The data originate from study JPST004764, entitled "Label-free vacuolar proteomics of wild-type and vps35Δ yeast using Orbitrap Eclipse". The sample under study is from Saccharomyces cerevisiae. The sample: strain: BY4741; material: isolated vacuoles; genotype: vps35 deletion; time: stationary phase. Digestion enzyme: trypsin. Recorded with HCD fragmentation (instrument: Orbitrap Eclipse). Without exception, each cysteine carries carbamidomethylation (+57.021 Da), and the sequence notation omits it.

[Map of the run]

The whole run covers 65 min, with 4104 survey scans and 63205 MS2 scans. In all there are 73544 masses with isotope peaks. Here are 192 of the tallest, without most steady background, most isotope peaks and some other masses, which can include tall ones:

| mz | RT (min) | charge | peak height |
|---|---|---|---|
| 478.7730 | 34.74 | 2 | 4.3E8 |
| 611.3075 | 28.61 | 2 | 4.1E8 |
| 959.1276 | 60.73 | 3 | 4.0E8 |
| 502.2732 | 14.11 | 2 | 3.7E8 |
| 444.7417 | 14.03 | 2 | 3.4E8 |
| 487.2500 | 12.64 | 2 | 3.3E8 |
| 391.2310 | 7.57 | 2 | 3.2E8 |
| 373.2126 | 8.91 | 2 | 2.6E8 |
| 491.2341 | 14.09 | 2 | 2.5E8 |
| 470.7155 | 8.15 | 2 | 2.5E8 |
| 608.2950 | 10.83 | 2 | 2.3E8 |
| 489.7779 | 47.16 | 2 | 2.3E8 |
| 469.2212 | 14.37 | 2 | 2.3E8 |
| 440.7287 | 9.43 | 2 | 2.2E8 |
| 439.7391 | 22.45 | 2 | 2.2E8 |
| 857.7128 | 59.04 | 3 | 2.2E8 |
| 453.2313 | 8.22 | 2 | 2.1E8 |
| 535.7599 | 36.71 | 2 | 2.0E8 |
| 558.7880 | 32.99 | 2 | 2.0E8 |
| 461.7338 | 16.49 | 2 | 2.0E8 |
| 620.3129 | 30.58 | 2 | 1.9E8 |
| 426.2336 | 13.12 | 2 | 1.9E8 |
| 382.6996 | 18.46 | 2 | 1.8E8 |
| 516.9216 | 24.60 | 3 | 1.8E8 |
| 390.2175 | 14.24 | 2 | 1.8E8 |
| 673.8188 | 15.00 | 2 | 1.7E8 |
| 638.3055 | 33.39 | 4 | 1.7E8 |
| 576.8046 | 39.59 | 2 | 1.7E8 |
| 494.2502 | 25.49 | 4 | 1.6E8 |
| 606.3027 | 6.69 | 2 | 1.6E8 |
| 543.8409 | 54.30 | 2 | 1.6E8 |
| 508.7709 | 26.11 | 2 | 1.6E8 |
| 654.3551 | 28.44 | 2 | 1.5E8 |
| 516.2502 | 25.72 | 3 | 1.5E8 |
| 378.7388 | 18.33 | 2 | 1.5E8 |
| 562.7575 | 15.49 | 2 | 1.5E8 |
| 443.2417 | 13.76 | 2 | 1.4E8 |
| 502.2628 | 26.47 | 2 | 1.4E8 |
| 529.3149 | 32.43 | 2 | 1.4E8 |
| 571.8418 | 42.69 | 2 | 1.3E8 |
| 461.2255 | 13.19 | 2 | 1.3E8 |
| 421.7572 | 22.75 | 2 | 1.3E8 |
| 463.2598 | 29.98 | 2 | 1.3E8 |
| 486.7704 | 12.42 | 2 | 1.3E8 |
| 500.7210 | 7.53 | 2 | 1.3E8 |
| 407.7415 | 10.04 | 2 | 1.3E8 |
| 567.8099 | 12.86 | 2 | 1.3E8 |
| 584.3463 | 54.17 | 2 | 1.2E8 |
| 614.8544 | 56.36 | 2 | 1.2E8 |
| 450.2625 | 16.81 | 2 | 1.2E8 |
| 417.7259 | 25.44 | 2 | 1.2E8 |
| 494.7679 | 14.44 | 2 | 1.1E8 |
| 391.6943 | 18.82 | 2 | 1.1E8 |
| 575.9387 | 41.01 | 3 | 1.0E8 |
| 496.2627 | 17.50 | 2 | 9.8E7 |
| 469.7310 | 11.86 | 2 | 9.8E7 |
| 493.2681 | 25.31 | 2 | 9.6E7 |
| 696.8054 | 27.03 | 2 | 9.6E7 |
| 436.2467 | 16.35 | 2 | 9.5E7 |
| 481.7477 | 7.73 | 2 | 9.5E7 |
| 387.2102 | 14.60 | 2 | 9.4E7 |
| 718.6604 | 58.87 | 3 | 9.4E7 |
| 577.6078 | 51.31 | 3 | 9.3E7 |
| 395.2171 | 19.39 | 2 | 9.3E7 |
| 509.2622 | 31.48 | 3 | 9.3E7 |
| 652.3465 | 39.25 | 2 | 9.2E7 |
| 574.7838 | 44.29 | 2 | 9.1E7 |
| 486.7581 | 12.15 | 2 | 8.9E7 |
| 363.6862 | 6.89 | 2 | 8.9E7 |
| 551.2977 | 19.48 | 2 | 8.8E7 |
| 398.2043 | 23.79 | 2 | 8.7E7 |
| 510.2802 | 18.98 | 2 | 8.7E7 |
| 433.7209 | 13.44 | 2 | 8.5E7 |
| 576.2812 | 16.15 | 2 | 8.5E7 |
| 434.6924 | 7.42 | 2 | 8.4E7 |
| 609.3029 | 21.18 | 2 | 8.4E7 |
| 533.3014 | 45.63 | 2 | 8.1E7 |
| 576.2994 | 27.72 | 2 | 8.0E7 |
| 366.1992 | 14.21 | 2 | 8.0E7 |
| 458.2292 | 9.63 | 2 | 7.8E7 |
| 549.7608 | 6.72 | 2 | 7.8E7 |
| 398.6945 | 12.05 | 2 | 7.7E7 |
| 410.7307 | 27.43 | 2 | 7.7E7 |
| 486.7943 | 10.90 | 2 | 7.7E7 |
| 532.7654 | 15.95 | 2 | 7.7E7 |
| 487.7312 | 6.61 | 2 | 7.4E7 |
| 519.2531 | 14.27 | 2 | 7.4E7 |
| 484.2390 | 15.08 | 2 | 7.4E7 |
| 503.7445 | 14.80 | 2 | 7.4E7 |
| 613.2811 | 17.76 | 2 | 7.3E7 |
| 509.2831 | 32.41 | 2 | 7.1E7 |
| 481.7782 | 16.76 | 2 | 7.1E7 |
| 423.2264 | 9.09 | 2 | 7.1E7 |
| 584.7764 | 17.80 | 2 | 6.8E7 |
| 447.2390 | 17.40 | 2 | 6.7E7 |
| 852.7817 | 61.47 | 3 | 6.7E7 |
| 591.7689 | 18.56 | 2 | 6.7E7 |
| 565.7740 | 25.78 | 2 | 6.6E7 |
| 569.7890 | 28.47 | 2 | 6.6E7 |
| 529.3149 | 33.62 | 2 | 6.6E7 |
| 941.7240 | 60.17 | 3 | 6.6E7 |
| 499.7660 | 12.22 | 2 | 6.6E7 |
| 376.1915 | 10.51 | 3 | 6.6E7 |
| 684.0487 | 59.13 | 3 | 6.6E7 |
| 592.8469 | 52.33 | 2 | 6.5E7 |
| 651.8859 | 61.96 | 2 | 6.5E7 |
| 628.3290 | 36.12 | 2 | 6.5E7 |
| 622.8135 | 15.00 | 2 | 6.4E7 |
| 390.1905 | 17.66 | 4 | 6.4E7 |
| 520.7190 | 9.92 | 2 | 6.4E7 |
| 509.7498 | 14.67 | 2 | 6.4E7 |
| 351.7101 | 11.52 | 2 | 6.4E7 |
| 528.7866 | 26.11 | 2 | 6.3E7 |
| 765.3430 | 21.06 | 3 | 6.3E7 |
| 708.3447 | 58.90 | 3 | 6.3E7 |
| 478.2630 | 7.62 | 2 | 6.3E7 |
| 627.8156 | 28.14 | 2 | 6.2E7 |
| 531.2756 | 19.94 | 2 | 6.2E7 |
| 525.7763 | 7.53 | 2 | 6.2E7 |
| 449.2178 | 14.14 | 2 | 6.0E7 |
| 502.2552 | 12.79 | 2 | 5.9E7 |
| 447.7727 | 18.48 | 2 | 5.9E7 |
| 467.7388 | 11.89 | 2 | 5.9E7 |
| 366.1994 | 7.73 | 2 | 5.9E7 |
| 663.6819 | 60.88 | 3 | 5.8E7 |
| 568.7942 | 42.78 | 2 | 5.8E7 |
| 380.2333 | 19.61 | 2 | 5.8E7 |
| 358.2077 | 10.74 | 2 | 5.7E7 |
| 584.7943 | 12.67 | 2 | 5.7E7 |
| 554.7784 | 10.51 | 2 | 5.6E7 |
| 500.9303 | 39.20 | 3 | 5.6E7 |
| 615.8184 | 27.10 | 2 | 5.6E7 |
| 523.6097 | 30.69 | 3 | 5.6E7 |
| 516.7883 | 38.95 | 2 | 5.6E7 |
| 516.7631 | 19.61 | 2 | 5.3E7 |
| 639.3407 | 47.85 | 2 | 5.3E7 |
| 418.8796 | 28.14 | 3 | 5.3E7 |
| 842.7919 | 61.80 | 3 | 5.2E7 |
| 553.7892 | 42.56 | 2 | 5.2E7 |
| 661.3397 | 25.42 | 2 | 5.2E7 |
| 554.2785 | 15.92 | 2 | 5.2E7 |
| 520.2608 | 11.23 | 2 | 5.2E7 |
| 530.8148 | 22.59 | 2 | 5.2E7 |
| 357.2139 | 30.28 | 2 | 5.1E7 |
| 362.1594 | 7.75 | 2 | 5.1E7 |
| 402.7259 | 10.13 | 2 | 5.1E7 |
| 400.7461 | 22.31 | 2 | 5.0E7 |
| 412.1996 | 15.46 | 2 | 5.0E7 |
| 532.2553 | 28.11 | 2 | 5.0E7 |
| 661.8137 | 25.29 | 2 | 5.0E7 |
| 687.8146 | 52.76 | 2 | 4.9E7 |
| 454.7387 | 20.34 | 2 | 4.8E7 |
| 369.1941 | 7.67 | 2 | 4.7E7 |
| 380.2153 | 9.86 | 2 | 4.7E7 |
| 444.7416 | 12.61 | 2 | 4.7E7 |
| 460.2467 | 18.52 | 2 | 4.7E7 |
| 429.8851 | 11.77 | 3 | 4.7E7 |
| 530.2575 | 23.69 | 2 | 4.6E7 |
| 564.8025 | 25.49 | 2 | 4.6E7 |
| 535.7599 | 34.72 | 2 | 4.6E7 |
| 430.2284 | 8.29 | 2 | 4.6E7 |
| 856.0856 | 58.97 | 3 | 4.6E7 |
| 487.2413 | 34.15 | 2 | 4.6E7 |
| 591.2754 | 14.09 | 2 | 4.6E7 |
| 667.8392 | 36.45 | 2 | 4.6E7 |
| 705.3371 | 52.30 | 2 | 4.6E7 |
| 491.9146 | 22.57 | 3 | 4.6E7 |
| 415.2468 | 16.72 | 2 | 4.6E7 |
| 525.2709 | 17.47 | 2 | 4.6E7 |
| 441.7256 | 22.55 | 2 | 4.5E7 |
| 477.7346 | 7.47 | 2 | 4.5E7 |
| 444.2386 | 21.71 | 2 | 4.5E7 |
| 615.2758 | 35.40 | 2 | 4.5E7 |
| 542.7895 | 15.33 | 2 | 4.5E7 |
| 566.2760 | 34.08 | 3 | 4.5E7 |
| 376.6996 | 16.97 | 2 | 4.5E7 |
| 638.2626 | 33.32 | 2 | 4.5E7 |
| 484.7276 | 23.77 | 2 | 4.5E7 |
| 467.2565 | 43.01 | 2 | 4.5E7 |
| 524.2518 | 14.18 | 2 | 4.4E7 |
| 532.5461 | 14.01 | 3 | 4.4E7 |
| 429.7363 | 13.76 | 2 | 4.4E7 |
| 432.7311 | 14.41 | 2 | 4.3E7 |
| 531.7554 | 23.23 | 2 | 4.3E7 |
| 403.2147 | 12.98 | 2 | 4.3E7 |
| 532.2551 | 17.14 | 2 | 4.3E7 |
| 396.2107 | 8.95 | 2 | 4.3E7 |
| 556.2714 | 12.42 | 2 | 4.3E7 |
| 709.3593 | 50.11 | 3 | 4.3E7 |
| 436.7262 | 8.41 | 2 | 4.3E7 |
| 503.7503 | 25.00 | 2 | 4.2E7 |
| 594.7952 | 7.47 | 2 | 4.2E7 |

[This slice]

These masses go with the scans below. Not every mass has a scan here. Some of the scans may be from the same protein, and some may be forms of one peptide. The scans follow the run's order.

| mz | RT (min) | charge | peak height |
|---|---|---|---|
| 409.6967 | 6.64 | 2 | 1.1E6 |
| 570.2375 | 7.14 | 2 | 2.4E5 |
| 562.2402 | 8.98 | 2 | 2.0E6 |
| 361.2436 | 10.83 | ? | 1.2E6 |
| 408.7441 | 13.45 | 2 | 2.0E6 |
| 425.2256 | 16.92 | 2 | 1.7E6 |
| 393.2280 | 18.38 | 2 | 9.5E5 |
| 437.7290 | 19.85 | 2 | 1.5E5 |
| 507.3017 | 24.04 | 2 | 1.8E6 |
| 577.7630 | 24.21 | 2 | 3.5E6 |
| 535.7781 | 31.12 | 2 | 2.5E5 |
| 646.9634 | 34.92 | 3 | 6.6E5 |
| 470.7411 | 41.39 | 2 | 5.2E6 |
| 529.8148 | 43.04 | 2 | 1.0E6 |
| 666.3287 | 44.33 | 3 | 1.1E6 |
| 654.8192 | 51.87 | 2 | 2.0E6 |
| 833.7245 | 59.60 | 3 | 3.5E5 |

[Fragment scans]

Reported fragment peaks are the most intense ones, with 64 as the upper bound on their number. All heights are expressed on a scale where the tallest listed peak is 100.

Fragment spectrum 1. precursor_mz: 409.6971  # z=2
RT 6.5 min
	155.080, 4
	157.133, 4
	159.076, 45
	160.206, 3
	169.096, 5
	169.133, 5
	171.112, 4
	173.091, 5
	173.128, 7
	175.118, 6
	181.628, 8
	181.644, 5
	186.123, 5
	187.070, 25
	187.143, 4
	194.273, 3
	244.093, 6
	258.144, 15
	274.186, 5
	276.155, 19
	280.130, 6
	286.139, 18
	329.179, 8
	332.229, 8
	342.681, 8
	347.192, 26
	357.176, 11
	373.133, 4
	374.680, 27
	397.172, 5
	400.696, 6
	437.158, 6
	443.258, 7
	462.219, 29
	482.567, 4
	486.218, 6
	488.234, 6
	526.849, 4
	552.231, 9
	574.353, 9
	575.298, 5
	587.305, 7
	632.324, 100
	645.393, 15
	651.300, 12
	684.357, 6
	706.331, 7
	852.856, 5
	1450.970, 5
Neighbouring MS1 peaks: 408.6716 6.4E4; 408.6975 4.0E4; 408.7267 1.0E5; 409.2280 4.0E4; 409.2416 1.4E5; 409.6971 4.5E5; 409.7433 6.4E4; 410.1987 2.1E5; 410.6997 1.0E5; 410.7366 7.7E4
Putative peptide: GEGLDAEK
Estimated probability: 99%
Source protein: Vacuolar protein sorting-associated protein 62 (VPS62, P53285)
Peak annotations: 632.324 [y6+]; 159.076 [a2+]; 462.219 [y4+]; 347.192 [y3+]; 187.070 [b2+]; 276.155 [y2+]; 286.139 [int(GLD)]; 258.144 [y2-H2O+]; 357.176 [b4+]; 329.179 [y3-H2O+]; 244.093 [b3+]; 400.696 [p-H2O++]; 575.298 [y5+]; 171.112 [int(GL)]

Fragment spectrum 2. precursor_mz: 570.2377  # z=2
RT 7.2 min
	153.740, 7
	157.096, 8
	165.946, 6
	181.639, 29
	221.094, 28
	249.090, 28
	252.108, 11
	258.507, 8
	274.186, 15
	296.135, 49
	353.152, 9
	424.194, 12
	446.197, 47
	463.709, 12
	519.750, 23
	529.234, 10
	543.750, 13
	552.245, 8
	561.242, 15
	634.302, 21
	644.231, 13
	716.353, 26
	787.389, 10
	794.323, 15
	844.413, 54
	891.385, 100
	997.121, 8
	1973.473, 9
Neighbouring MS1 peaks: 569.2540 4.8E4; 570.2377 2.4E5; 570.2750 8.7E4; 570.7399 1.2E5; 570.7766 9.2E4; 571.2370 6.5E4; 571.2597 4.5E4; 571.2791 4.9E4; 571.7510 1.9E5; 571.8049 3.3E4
Putative peptide: M(+15.99)TPCGAEETK
Estimated probability: 90%
Source protein: Vacuolar protein sorting-associated protein 62 (VPS62, P53285)
Peak annotations: 891.385 [y8+]; 446.197 [y8++]; 249.090 [b2+]; 221.094 [a2+]; 634.302 [y6+]; 794.323 [y7+]; 644.231 [int(PCGAEE)]

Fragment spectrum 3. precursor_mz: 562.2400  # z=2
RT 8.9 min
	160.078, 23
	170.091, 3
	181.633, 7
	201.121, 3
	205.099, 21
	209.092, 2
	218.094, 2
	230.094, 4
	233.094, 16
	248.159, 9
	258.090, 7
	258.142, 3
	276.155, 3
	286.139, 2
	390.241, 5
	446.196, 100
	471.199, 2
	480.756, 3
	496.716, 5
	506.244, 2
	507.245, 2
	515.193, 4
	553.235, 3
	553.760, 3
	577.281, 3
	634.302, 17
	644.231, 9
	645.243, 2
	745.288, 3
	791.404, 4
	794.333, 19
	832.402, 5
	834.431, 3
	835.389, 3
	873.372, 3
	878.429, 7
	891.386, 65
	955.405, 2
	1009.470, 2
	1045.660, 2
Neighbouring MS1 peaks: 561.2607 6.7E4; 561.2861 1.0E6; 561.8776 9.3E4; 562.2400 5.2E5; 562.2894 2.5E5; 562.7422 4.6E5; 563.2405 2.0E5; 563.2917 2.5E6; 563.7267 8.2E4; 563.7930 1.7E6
Against scan 2, the neutral mass is about 16.00 Da lighter. The peaks in common include scan 2's y6+, y7+, y8+ and y8++. Moved by the same mass: scan 2's b2+ to 233.094.
Putative peptide: MTPCGAEETK
Estimated probability: 99%
Source protein: Vacuolar protein sorting-associated protein 62 (VPS62, P53285)
Peak annotations: 446.196 [y8++]; 891.386 [y8+]; 205.099 [a2+]; 794.333 [y7+]; 634.302 [y6+]; 233.094 [b2+]; 248.159 [y2+]; 644.231 [int(PCGAEE)]; 258.090 [int(PC)]; 496.716 [y9++]; 515.193 [int(PCGAE)]; 230.094 [int(PC-CO)]; 553.235 [p-H2O++]; 873.372 [y8-H2O+]; 577.281 [y5+]; 506.244 [y4+]

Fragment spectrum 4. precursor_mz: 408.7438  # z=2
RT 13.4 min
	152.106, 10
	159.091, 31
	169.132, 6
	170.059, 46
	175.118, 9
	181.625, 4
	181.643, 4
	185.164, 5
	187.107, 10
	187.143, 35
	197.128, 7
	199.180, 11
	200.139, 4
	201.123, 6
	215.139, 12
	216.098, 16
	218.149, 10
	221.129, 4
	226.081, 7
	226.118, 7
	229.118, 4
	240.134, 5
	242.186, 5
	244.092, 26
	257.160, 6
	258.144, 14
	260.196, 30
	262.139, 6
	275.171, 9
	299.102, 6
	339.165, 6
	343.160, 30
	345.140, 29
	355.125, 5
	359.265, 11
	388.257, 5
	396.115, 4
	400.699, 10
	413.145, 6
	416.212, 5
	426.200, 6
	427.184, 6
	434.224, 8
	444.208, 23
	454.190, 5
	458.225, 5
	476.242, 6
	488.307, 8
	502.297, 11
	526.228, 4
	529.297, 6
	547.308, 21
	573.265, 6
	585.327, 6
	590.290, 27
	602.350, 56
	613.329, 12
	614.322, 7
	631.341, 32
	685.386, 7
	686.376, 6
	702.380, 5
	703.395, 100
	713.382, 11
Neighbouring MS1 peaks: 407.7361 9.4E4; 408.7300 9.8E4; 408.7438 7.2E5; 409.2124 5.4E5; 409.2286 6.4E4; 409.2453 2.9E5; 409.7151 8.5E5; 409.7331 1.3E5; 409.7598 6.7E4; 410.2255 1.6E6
Putative peptide: LTNEVIK
Estimated probability: 99%
Source protein: Vacuolar protein sorting-associated protein 62 (VPS62, P53285)
Peak annotations: 703.395 [y6+]; 602.350 [y5+]; 187.143 [a2+]; 343.160 [int(NEV)]; 260.196 [y2+]; 345.140 [int(TNE)]; 444.208 [int(TNEV)]; 215.139 [b2+]; 359.265 [y3+]; 488.307 [y4+]; 197.128 [b2-H2O+]; 685.386 [y6-H2O+]; 686.376 [y6-NH3+]; 585.327 [y5-NH3+]; 242.186 [y2-H2O+]; 458.225 [b4+]

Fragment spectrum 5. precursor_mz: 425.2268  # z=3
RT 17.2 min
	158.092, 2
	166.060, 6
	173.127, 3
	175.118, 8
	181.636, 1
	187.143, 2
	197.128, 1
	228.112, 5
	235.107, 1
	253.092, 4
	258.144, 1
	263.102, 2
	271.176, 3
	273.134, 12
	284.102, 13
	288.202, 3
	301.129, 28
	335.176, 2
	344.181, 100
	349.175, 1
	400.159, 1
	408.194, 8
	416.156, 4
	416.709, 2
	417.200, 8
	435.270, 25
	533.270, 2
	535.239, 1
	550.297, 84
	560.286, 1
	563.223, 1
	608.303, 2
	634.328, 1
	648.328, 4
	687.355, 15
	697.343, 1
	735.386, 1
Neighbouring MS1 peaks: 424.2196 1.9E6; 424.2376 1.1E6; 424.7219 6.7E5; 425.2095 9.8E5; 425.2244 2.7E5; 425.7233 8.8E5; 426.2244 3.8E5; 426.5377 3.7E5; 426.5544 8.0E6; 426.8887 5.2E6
Putative peptide: none found

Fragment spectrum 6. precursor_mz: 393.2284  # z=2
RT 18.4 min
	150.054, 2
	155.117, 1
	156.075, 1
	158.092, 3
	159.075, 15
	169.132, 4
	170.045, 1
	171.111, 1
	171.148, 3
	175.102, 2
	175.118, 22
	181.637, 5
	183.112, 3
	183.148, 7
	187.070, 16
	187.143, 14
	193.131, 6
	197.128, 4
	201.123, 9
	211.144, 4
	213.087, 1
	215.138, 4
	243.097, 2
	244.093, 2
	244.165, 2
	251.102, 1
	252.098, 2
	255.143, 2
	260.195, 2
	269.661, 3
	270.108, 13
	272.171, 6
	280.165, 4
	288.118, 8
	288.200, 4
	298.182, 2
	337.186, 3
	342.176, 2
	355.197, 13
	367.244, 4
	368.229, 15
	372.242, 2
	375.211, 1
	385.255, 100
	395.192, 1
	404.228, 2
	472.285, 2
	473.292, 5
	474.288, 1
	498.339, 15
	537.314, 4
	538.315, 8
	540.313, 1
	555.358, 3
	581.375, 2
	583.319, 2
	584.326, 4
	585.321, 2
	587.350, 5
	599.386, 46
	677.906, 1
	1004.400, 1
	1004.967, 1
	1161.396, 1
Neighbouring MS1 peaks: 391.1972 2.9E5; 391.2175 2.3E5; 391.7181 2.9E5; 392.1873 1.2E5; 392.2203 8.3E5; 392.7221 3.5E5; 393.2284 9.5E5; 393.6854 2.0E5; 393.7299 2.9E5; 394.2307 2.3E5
Putative peptide: GETIPIR
Estimated probability: 99%
Source protein: Carboxypeptidase Y-deficient protein 8 (PEP8, P40335)
Peak annotations: 385.255 [y3+]; 599.386 [y5+]; 175.118 [y1+]; 187.070 [b2+]; 159.075 [a2+]; 498.339 [y4+]; 368.229 [y3-NH3+]; 187.143 [int(TI-CO)]; 270.108 [b3-H2O+]; 288.118 [b3+]; 183.148 [int(IP-CO)]; 367.244 [y3-H2O+]; 211.144 [int(IP)]; 197.128 [int(TI-H2O)]; 215.138 [int(TI)]; 288.200 [y2+]; 158.092 [y1-NH3+]; 581.375 [y5-H2O+]

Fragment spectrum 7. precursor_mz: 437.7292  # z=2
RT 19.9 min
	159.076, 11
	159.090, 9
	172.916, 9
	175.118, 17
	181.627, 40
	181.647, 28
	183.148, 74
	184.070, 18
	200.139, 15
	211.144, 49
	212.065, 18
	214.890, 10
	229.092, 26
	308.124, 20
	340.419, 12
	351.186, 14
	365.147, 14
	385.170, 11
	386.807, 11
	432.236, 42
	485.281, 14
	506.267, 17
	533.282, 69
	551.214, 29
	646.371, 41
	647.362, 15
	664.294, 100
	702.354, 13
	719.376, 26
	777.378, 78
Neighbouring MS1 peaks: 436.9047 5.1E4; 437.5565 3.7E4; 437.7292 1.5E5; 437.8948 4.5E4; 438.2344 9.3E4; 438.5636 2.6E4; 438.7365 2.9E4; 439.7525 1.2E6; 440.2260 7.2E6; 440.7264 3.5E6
Putative peptide: NNLTWAR
Estimated probability: 98%
Source protein: Transcription factor tau 60 kDa subunit (TFC8, Q12308)
Peak annotations: 533.282 [y4+]; 432.236 [y3+]; 646.371 [y5+]; 229.092 [b2+]; 212.065 [b2-NH3+]; 175.118 [y1+]; 159.090 [imm(W)]

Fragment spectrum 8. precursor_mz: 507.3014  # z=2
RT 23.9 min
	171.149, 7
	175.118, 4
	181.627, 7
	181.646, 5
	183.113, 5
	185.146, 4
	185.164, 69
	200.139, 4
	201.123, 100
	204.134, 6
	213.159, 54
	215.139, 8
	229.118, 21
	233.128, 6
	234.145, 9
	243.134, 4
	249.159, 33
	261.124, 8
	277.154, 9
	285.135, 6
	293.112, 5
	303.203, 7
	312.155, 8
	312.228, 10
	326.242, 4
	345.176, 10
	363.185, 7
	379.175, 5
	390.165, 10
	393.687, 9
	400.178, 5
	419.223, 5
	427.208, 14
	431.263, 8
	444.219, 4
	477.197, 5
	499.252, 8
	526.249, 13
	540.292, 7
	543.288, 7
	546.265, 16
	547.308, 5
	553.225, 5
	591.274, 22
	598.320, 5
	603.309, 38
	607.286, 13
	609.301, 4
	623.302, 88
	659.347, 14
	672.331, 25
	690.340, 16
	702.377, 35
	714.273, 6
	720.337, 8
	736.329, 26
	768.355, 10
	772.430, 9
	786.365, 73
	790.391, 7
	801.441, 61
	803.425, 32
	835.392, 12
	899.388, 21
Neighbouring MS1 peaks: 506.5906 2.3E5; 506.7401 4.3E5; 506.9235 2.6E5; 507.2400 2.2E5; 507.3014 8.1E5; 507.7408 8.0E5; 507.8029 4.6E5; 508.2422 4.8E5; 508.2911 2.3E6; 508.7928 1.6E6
Putative peptide: IVVVGDGAVGK
Estimated probability: 99%
Source protein: GTP-binding protein RHO4 (RHO4, Q00246)
Peak annotations: 185.164 [a2+]; 801.441 [y9+]; 213.159 [b2+]; 603.309 [y7+]; 702.377 [y8+]; 312.228 [b3+]; 431.263 [y5+]; 303.203 [y3+]; 204.134 [y2+]

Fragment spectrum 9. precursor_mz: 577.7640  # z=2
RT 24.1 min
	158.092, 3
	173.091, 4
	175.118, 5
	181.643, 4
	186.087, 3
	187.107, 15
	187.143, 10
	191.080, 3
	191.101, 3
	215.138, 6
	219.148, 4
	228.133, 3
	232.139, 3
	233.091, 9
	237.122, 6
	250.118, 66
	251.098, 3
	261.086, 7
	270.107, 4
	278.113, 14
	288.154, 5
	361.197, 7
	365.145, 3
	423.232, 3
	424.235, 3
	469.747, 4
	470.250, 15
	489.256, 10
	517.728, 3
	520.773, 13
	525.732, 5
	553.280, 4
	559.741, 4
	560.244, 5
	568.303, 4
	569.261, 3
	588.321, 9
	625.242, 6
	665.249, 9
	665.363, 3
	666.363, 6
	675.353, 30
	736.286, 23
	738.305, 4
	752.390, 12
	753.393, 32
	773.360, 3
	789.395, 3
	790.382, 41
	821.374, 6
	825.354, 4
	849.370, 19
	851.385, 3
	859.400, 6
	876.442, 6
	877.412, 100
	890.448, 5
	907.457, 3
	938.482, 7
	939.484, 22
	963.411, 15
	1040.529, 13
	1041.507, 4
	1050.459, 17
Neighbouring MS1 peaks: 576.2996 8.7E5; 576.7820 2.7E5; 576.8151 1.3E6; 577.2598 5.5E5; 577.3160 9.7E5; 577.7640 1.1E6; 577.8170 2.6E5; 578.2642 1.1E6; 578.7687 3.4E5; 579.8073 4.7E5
Putative peptide: DYSNSVQWR
Estimated probability: 90%
Source protein: High-affinity glucose transporter HXT2 (HXT2, P23585)
Peak annotations: 675.353 [y5+]; 489.256 [y3+]; 588.321 [y4+]; 361.197 [y2+]; 261.086 [b2-H2O+]; 876.442 [y7+]; 859.400 [y7-NH3+]; 175.118 [y1+]; 789.395 [y6+]; 158.092 [y1-NH3+]; 251.098 [a2+]

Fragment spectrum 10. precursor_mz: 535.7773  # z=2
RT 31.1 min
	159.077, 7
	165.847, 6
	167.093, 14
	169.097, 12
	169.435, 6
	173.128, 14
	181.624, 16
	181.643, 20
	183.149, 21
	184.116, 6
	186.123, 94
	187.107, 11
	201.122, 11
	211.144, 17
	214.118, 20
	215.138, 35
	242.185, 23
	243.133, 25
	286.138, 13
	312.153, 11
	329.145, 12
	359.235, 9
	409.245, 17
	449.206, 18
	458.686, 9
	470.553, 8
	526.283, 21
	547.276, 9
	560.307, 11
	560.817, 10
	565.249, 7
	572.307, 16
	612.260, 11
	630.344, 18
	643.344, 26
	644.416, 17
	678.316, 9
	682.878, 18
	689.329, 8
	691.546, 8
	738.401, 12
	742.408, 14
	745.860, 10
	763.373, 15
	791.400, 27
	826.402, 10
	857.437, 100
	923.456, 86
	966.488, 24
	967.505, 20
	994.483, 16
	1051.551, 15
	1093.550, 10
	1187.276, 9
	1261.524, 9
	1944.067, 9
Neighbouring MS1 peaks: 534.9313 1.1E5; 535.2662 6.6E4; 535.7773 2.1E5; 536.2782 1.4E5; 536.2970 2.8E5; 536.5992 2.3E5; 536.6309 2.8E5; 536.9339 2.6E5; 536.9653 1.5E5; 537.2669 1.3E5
Putative peptide: NVDVAYYVK
Estimated probability: 99%
Source protein: Carboxypeptidase Y-deficient protein 8 (PEP8, P40335)
Peak annotations: 857.437 [y7+]; 186.123 [a2+]; 643.344 [y5+]; 214.118 [b2+]; 449.206 [int(DVAY)]; 409.245 [y3+]; 572.307 [y4+]; 742.408 [y6+]; 286.138 [int(DVA)]; 329.145 [b3+]

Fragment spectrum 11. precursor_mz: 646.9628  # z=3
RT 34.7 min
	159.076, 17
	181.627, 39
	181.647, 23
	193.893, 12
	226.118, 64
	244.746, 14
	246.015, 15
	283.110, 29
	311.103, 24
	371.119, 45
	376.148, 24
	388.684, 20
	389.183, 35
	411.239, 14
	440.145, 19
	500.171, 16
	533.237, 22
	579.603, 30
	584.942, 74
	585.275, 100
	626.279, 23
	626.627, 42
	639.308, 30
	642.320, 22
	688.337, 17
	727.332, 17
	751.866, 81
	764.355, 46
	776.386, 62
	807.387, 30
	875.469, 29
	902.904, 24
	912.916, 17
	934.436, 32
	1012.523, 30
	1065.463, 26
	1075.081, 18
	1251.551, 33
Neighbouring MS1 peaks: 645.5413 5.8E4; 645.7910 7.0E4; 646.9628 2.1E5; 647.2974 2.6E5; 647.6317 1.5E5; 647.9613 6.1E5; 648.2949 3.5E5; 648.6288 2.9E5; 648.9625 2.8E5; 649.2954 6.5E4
Putative peptide: GEPQYLWMSAHGGGSAYK
Estimated probability: 90%
Source protein: Vacuolar protein sorting-associated protein 62 (VPS62, P53285)
Peak annotations: 585.275 [y16+++ iso1]; 584.942 [y16+++]; 764.355 [y14++]; 389.183 [int(PQY)]; 1251.551 [y12+]; 934.436 [y10+]; 639.308 [y7+]; 1065.463 [y11+]; 626.279 [y12++]; 533.237 [y11++]; 388.684 [y8++]; 688.337 [b6+]; 159.076 [a2+]

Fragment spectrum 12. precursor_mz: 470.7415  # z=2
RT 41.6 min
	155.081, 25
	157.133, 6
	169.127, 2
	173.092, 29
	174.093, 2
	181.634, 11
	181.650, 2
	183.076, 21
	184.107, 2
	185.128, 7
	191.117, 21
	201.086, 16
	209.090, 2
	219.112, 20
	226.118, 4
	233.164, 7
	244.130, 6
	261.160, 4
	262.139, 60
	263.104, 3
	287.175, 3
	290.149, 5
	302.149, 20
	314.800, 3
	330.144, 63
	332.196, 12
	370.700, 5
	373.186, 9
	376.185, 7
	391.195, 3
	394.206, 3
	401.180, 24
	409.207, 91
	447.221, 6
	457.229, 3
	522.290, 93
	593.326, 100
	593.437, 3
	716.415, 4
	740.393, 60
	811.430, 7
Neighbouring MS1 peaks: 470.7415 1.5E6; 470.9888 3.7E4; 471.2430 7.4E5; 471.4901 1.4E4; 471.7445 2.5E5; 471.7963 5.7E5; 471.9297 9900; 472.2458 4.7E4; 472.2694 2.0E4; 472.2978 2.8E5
Putative peptide: EAFALFDK
Estimated probability: 99%
Source protein: Calmodulin (CMD1, P06787)
Peak annotations: 593.326 [y5+]; 522.290 [y4+]; 409.207 [y3+]; 330.144 [b3-H2O+]; 740.393 [y6+]; 262.139 [y2+]; 173.092 [a2+]; 401.180 [b4-H2O+]; 191.117 [int(AF-CO)]; 183.076 [b2-H2O+]; 219.112 [int(AF)]; 201.086 [b2+]; 332.196 [int(FAL)]; 233.164 [int(LF-CO)]; 185.128 [int(AL)]; 811.430 [y7+]; 376.185 [int(LFD)]; 244.130 [y2-H2O+]; 157.133 [int(AL-CO)]; 447.221 [int(ALFD)]; 290.149 [int(AFA)]; 370.700 [y6++]; 261.160 [int(LF)]; 391.195 [y3-H2O+]; 174.093 [a2+ iso1]

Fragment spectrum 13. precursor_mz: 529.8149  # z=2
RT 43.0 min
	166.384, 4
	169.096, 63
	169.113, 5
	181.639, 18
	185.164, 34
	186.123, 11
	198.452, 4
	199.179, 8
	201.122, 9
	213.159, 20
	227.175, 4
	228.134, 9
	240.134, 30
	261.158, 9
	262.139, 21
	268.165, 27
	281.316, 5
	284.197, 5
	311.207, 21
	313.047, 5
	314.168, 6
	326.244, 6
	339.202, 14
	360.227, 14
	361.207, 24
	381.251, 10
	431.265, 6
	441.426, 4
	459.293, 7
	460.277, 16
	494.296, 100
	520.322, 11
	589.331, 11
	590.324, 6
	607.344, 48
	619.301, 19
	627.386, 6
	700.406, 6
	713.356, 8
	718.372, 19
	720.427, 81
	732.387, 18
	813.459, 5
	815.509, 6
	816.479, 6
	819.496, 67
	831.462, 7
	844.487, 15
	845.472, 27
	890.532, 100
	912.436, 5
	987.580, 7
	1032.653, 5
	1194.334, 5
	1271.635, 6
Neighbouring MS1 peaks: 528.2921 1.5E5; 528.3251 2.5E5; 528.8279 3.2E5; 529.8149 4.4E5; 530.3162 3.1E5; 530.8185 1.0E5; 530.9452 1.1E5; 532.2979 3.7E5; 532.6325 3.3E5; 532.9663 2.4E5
Putative peptide: APAVLFVVDK
Estimated probability: 99%
Source protein: Vacuolar protein sorting-associated protein 62 (VPS62, P53285)
Peak annotations: 890.532 [y8+]; 494.296 [y9++]; 720.427 [y6+]; 819.496 [y7+]; 169.096 [b2+]; 607.344 [y5+]; 185.164 [int(VL-CO)]; 240.134 [b3+]; 268.165 [int(PAV)]; 361.207 [y3+]; 311.207 [a4+]; 262.139 [y2+]; 213.159 [int(VL)]; 460.277 [y4+]; 360.227 [int(VLF)]; 339.202 [b4+]; 589.331 [y5-H2O+]; 381.251 [int(PAVL)]; 261.158 [int(LF)]; 987.580 [y9+]; 459.293 [int(VLFV)]; 314.168 [int(VVD)]; 627.386 [int(PAVLFV)]; 431.265 [int(AVLF)]; 284.197 [int(AVL)]

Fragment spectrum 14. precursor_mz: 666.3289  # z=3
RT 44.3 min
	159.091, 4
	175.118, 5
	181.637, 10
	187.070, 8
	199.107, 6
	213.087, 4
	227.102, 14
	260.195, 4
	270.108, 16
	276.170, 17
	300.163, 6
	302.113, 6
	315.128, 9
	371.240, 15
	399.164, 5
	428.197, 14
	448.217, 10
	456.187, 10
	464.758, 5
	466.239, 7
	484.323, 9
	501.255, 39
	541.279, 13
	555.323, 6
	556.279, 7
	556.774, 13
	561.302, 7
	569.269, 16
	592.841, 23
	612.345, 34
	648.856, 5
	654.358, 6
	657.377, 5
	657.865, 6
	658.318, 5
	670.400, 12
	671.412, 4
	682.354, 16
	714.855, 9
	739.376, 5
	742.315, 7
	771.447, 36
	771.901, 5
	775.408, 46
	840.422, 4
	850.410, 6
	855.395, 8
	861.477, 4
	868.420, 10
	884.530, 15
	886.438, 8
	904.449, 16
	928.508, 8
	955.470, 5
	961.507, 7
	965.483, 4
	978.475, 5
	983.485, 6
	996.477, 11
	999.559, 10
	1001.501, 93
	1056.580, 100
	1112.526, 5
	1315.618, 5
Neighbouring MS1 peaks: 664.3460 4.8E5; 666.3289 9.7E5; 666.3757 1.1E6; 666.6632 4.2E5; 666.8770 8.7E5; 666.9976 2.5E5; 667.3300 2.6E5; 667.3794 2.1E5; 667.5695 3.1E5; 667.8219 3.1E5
Putative peptide: GPDWLLGEQPEYGTGHIK
Estimated probability: 99%
Source protein: Vacuolar protein sorting-associated protein 62 (VPS62, P53285)
Peak annotations: 1001.501 [y9+]; 775.408 [y7+]; 501.255 [y9++]; 612.345 [y6+]; 270.108 [b3+]; 904.449 [y8+]; 682.354 [b6+]; 569.269 [b5+]; 227.102 [int(PE)]; 541.279 [a5+]; 556.774 [y10-NH3++]; 996.477 [b9+]; 868.420 [b8+]; 456.187 [b4+]; 315.128 [int(GEQ)]; 714.855 [y13++]; 187.070 [int(GE)]; 886.438 [y8-H2O+]; 556.279 [y10-H2O++]; 555.323 [y5+]; 983.485 [y9-H2O+]; 850.410 [b8-H2O+]; 199.107 [int(PE-CO)]; 654.358 [a6+]; 302.113 [int(DW)]; 978.475 [b9-H2O+]; 1315.618 [y12+]; 658.318 [y12++]; 1112.526 [y10-NH3+]; 739.376 [b7+]; 399.164 [int(PDW)]; 840.422 [a8+]; 213.087 [int(PD)]; 159.091 [imm(W)]; 260.195 [y2+]

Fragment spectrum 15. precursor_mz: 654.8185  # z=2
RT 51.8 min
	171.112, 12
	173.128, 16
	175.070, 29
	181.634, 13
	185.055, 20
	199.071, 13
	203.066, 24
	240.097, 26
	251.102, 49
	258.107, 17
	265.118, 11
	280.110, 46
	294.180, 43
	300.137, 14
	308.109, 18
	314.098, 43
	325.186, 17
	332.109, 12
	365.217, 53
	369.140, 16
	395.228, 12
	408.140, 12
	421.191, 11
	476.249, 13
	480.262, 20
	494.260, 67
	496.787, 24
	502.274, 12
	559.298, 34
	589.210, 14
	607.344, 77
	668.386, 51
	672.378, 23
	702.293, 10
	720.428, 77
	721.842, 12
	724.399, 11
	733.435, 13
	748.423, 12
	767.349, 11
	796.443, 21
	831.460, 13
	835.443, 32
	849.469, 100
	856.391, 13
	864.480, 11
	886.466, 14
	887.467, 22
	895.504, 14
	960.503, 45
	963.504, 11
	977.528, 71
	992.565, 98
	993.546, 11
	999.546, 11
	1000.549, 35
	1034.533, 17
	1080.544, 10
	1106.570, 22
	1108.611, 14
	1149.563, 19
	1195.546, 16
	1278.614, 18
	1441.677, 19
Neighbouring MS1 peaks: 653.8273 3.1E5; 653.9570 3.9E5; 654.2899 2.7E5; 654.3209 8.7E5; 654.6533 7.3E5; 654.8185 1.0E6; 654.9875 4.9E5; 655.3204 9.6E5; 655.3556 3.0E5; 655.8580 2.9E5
Putative peptide: DSEQELLEAFK
Estimated probability: 99%
Source protein: Calmodulin (CMD1, P06787)
Peak annotations: 849.469 [y7+]; 720.428 [y6+]; 607.344 [y5+]; 977.528 [y8+]; 494.260 [y4+]; 365.217 [y3+]; 960.503 [y8-NH3+]; 314.098 [b3-H2O+]; 294.180 [y2+]; 175.070 [a2+]; 240.097 [int(EQ-H2O)]; 203.066 [b2+]; 1106.570 [y9+]; 185.055 [b2-H2O+]; 480.262 [y8-H2O++]; 258.107 [int(EQ)]; 589.210 [b5+]; 476.249 [y4-H2O+]; 831.460 [y7-H2O+]; 332.109 [b3+]; 702.293 [b6+]

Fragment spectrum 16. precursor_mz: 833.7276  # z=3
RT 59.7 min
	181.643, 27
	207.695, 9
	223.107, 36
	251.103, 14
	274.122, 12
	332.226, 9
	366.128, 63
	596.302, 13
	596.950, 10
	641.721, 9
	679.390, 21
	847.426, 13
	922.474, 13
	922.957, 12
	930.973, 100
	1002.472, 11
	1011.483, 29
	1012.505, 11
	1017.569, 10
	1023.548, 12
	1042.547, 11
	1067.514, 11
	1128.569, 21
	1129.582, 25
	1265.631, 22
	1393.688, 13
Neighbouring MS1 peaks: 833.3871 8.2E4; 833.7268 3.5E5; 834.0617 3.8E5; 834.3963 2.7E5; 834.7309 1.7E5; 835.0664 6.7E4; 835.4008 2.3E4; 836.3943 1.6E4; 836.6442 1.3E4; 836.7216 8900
Putative peptide: SYDLCPAGELQHSQSFPFLFR
Estimated probability: 90%
Source protein: Carboxypeptidase Y-deficient protein 8 (PEP8, P40335)
Peak annotations: 930.973 [y16++]; 366.128 [b3+]; 223.107 [a2+]; 1129.582 [y9+ iso1]; 1265.631 [y10+]; 679.390 [y5+]; 1128.569 [y9+]; 251.103 [b2+]; 1393.688 [y11+]; 922.474 [y16-NH3++]; 596.302 [int(PAGELQ)]; 274.122 [int(LC)]; 1023.548 [y8-H2O+]; 1002.472 [y17-NH3++]; 1067.514 [y18++]

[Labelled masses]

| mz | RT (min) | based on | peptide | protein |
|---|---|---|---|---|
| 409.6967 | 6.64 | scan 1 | GEGLDAEK | VPS62 |
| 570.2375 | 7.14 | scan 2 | M(+15.99)TPCGAEETK | VPS62 |
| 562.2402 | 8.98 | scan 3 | MTPCGAEETK | VPS62 |
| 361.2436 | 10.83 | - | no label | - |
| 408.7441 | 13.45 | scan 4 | LTNEVIK | VPS62 |
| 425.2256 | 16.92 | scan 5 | no label | - |
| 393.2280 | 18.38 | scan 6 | GETIPIR | PEP8 |
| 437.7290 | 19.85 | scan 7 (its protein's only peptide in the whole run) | NNLTWAR | TFC8 (rests on one peptide) |
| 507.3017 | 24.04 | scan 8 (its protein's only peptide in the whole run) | IVVVGDGAVGK | RHO4 (rests on one peptide) |
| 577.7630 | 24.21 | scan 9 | DYSNSVQWR | HXT2 |
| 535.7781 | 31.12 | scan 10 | NVDVAYYVK | PEP8 |
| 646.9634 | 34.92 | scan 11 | GEPQYLWMSAHGGGSAYK | VPS62 |
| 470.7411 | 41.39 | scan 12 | EAFALFDK | CMD1 |
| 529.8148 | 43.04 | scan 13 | APAVLFVVDK | VPS62 |
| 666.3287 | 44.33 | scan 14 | GPDWLLGEQPEYGTGHIK | VPS62 |
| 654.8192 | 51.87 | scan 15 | DSEQELLEAFK | CMD1 |
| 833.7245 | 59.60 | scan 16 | SYDLCPAGELQHSQSFPFLFR | PEP8 |

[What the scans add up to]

- Scans 1, 2, 3, 4, 11, 13 and 14: 6 peptides of Vacuolar protein sorting-associated protein 62 (VPS62, P53285). These scans cover residues 167-184, 186-195, 239-256, 273-279, 337-346 and 418-425 of its 467 residues.
- Scans 6, 10 and 16: 3 peptides of Carboxypeptidase Y-deficient protein 8 (PEP8, P40335). These scans cover residues 121-141, 154-162 and 326-332 of its 379 residues.
- Scans 12 and 15: 2 peptides of Calmodulin (CMD1, P06787). These scans cover residues 15-22 and 81-91 of its 147 residues.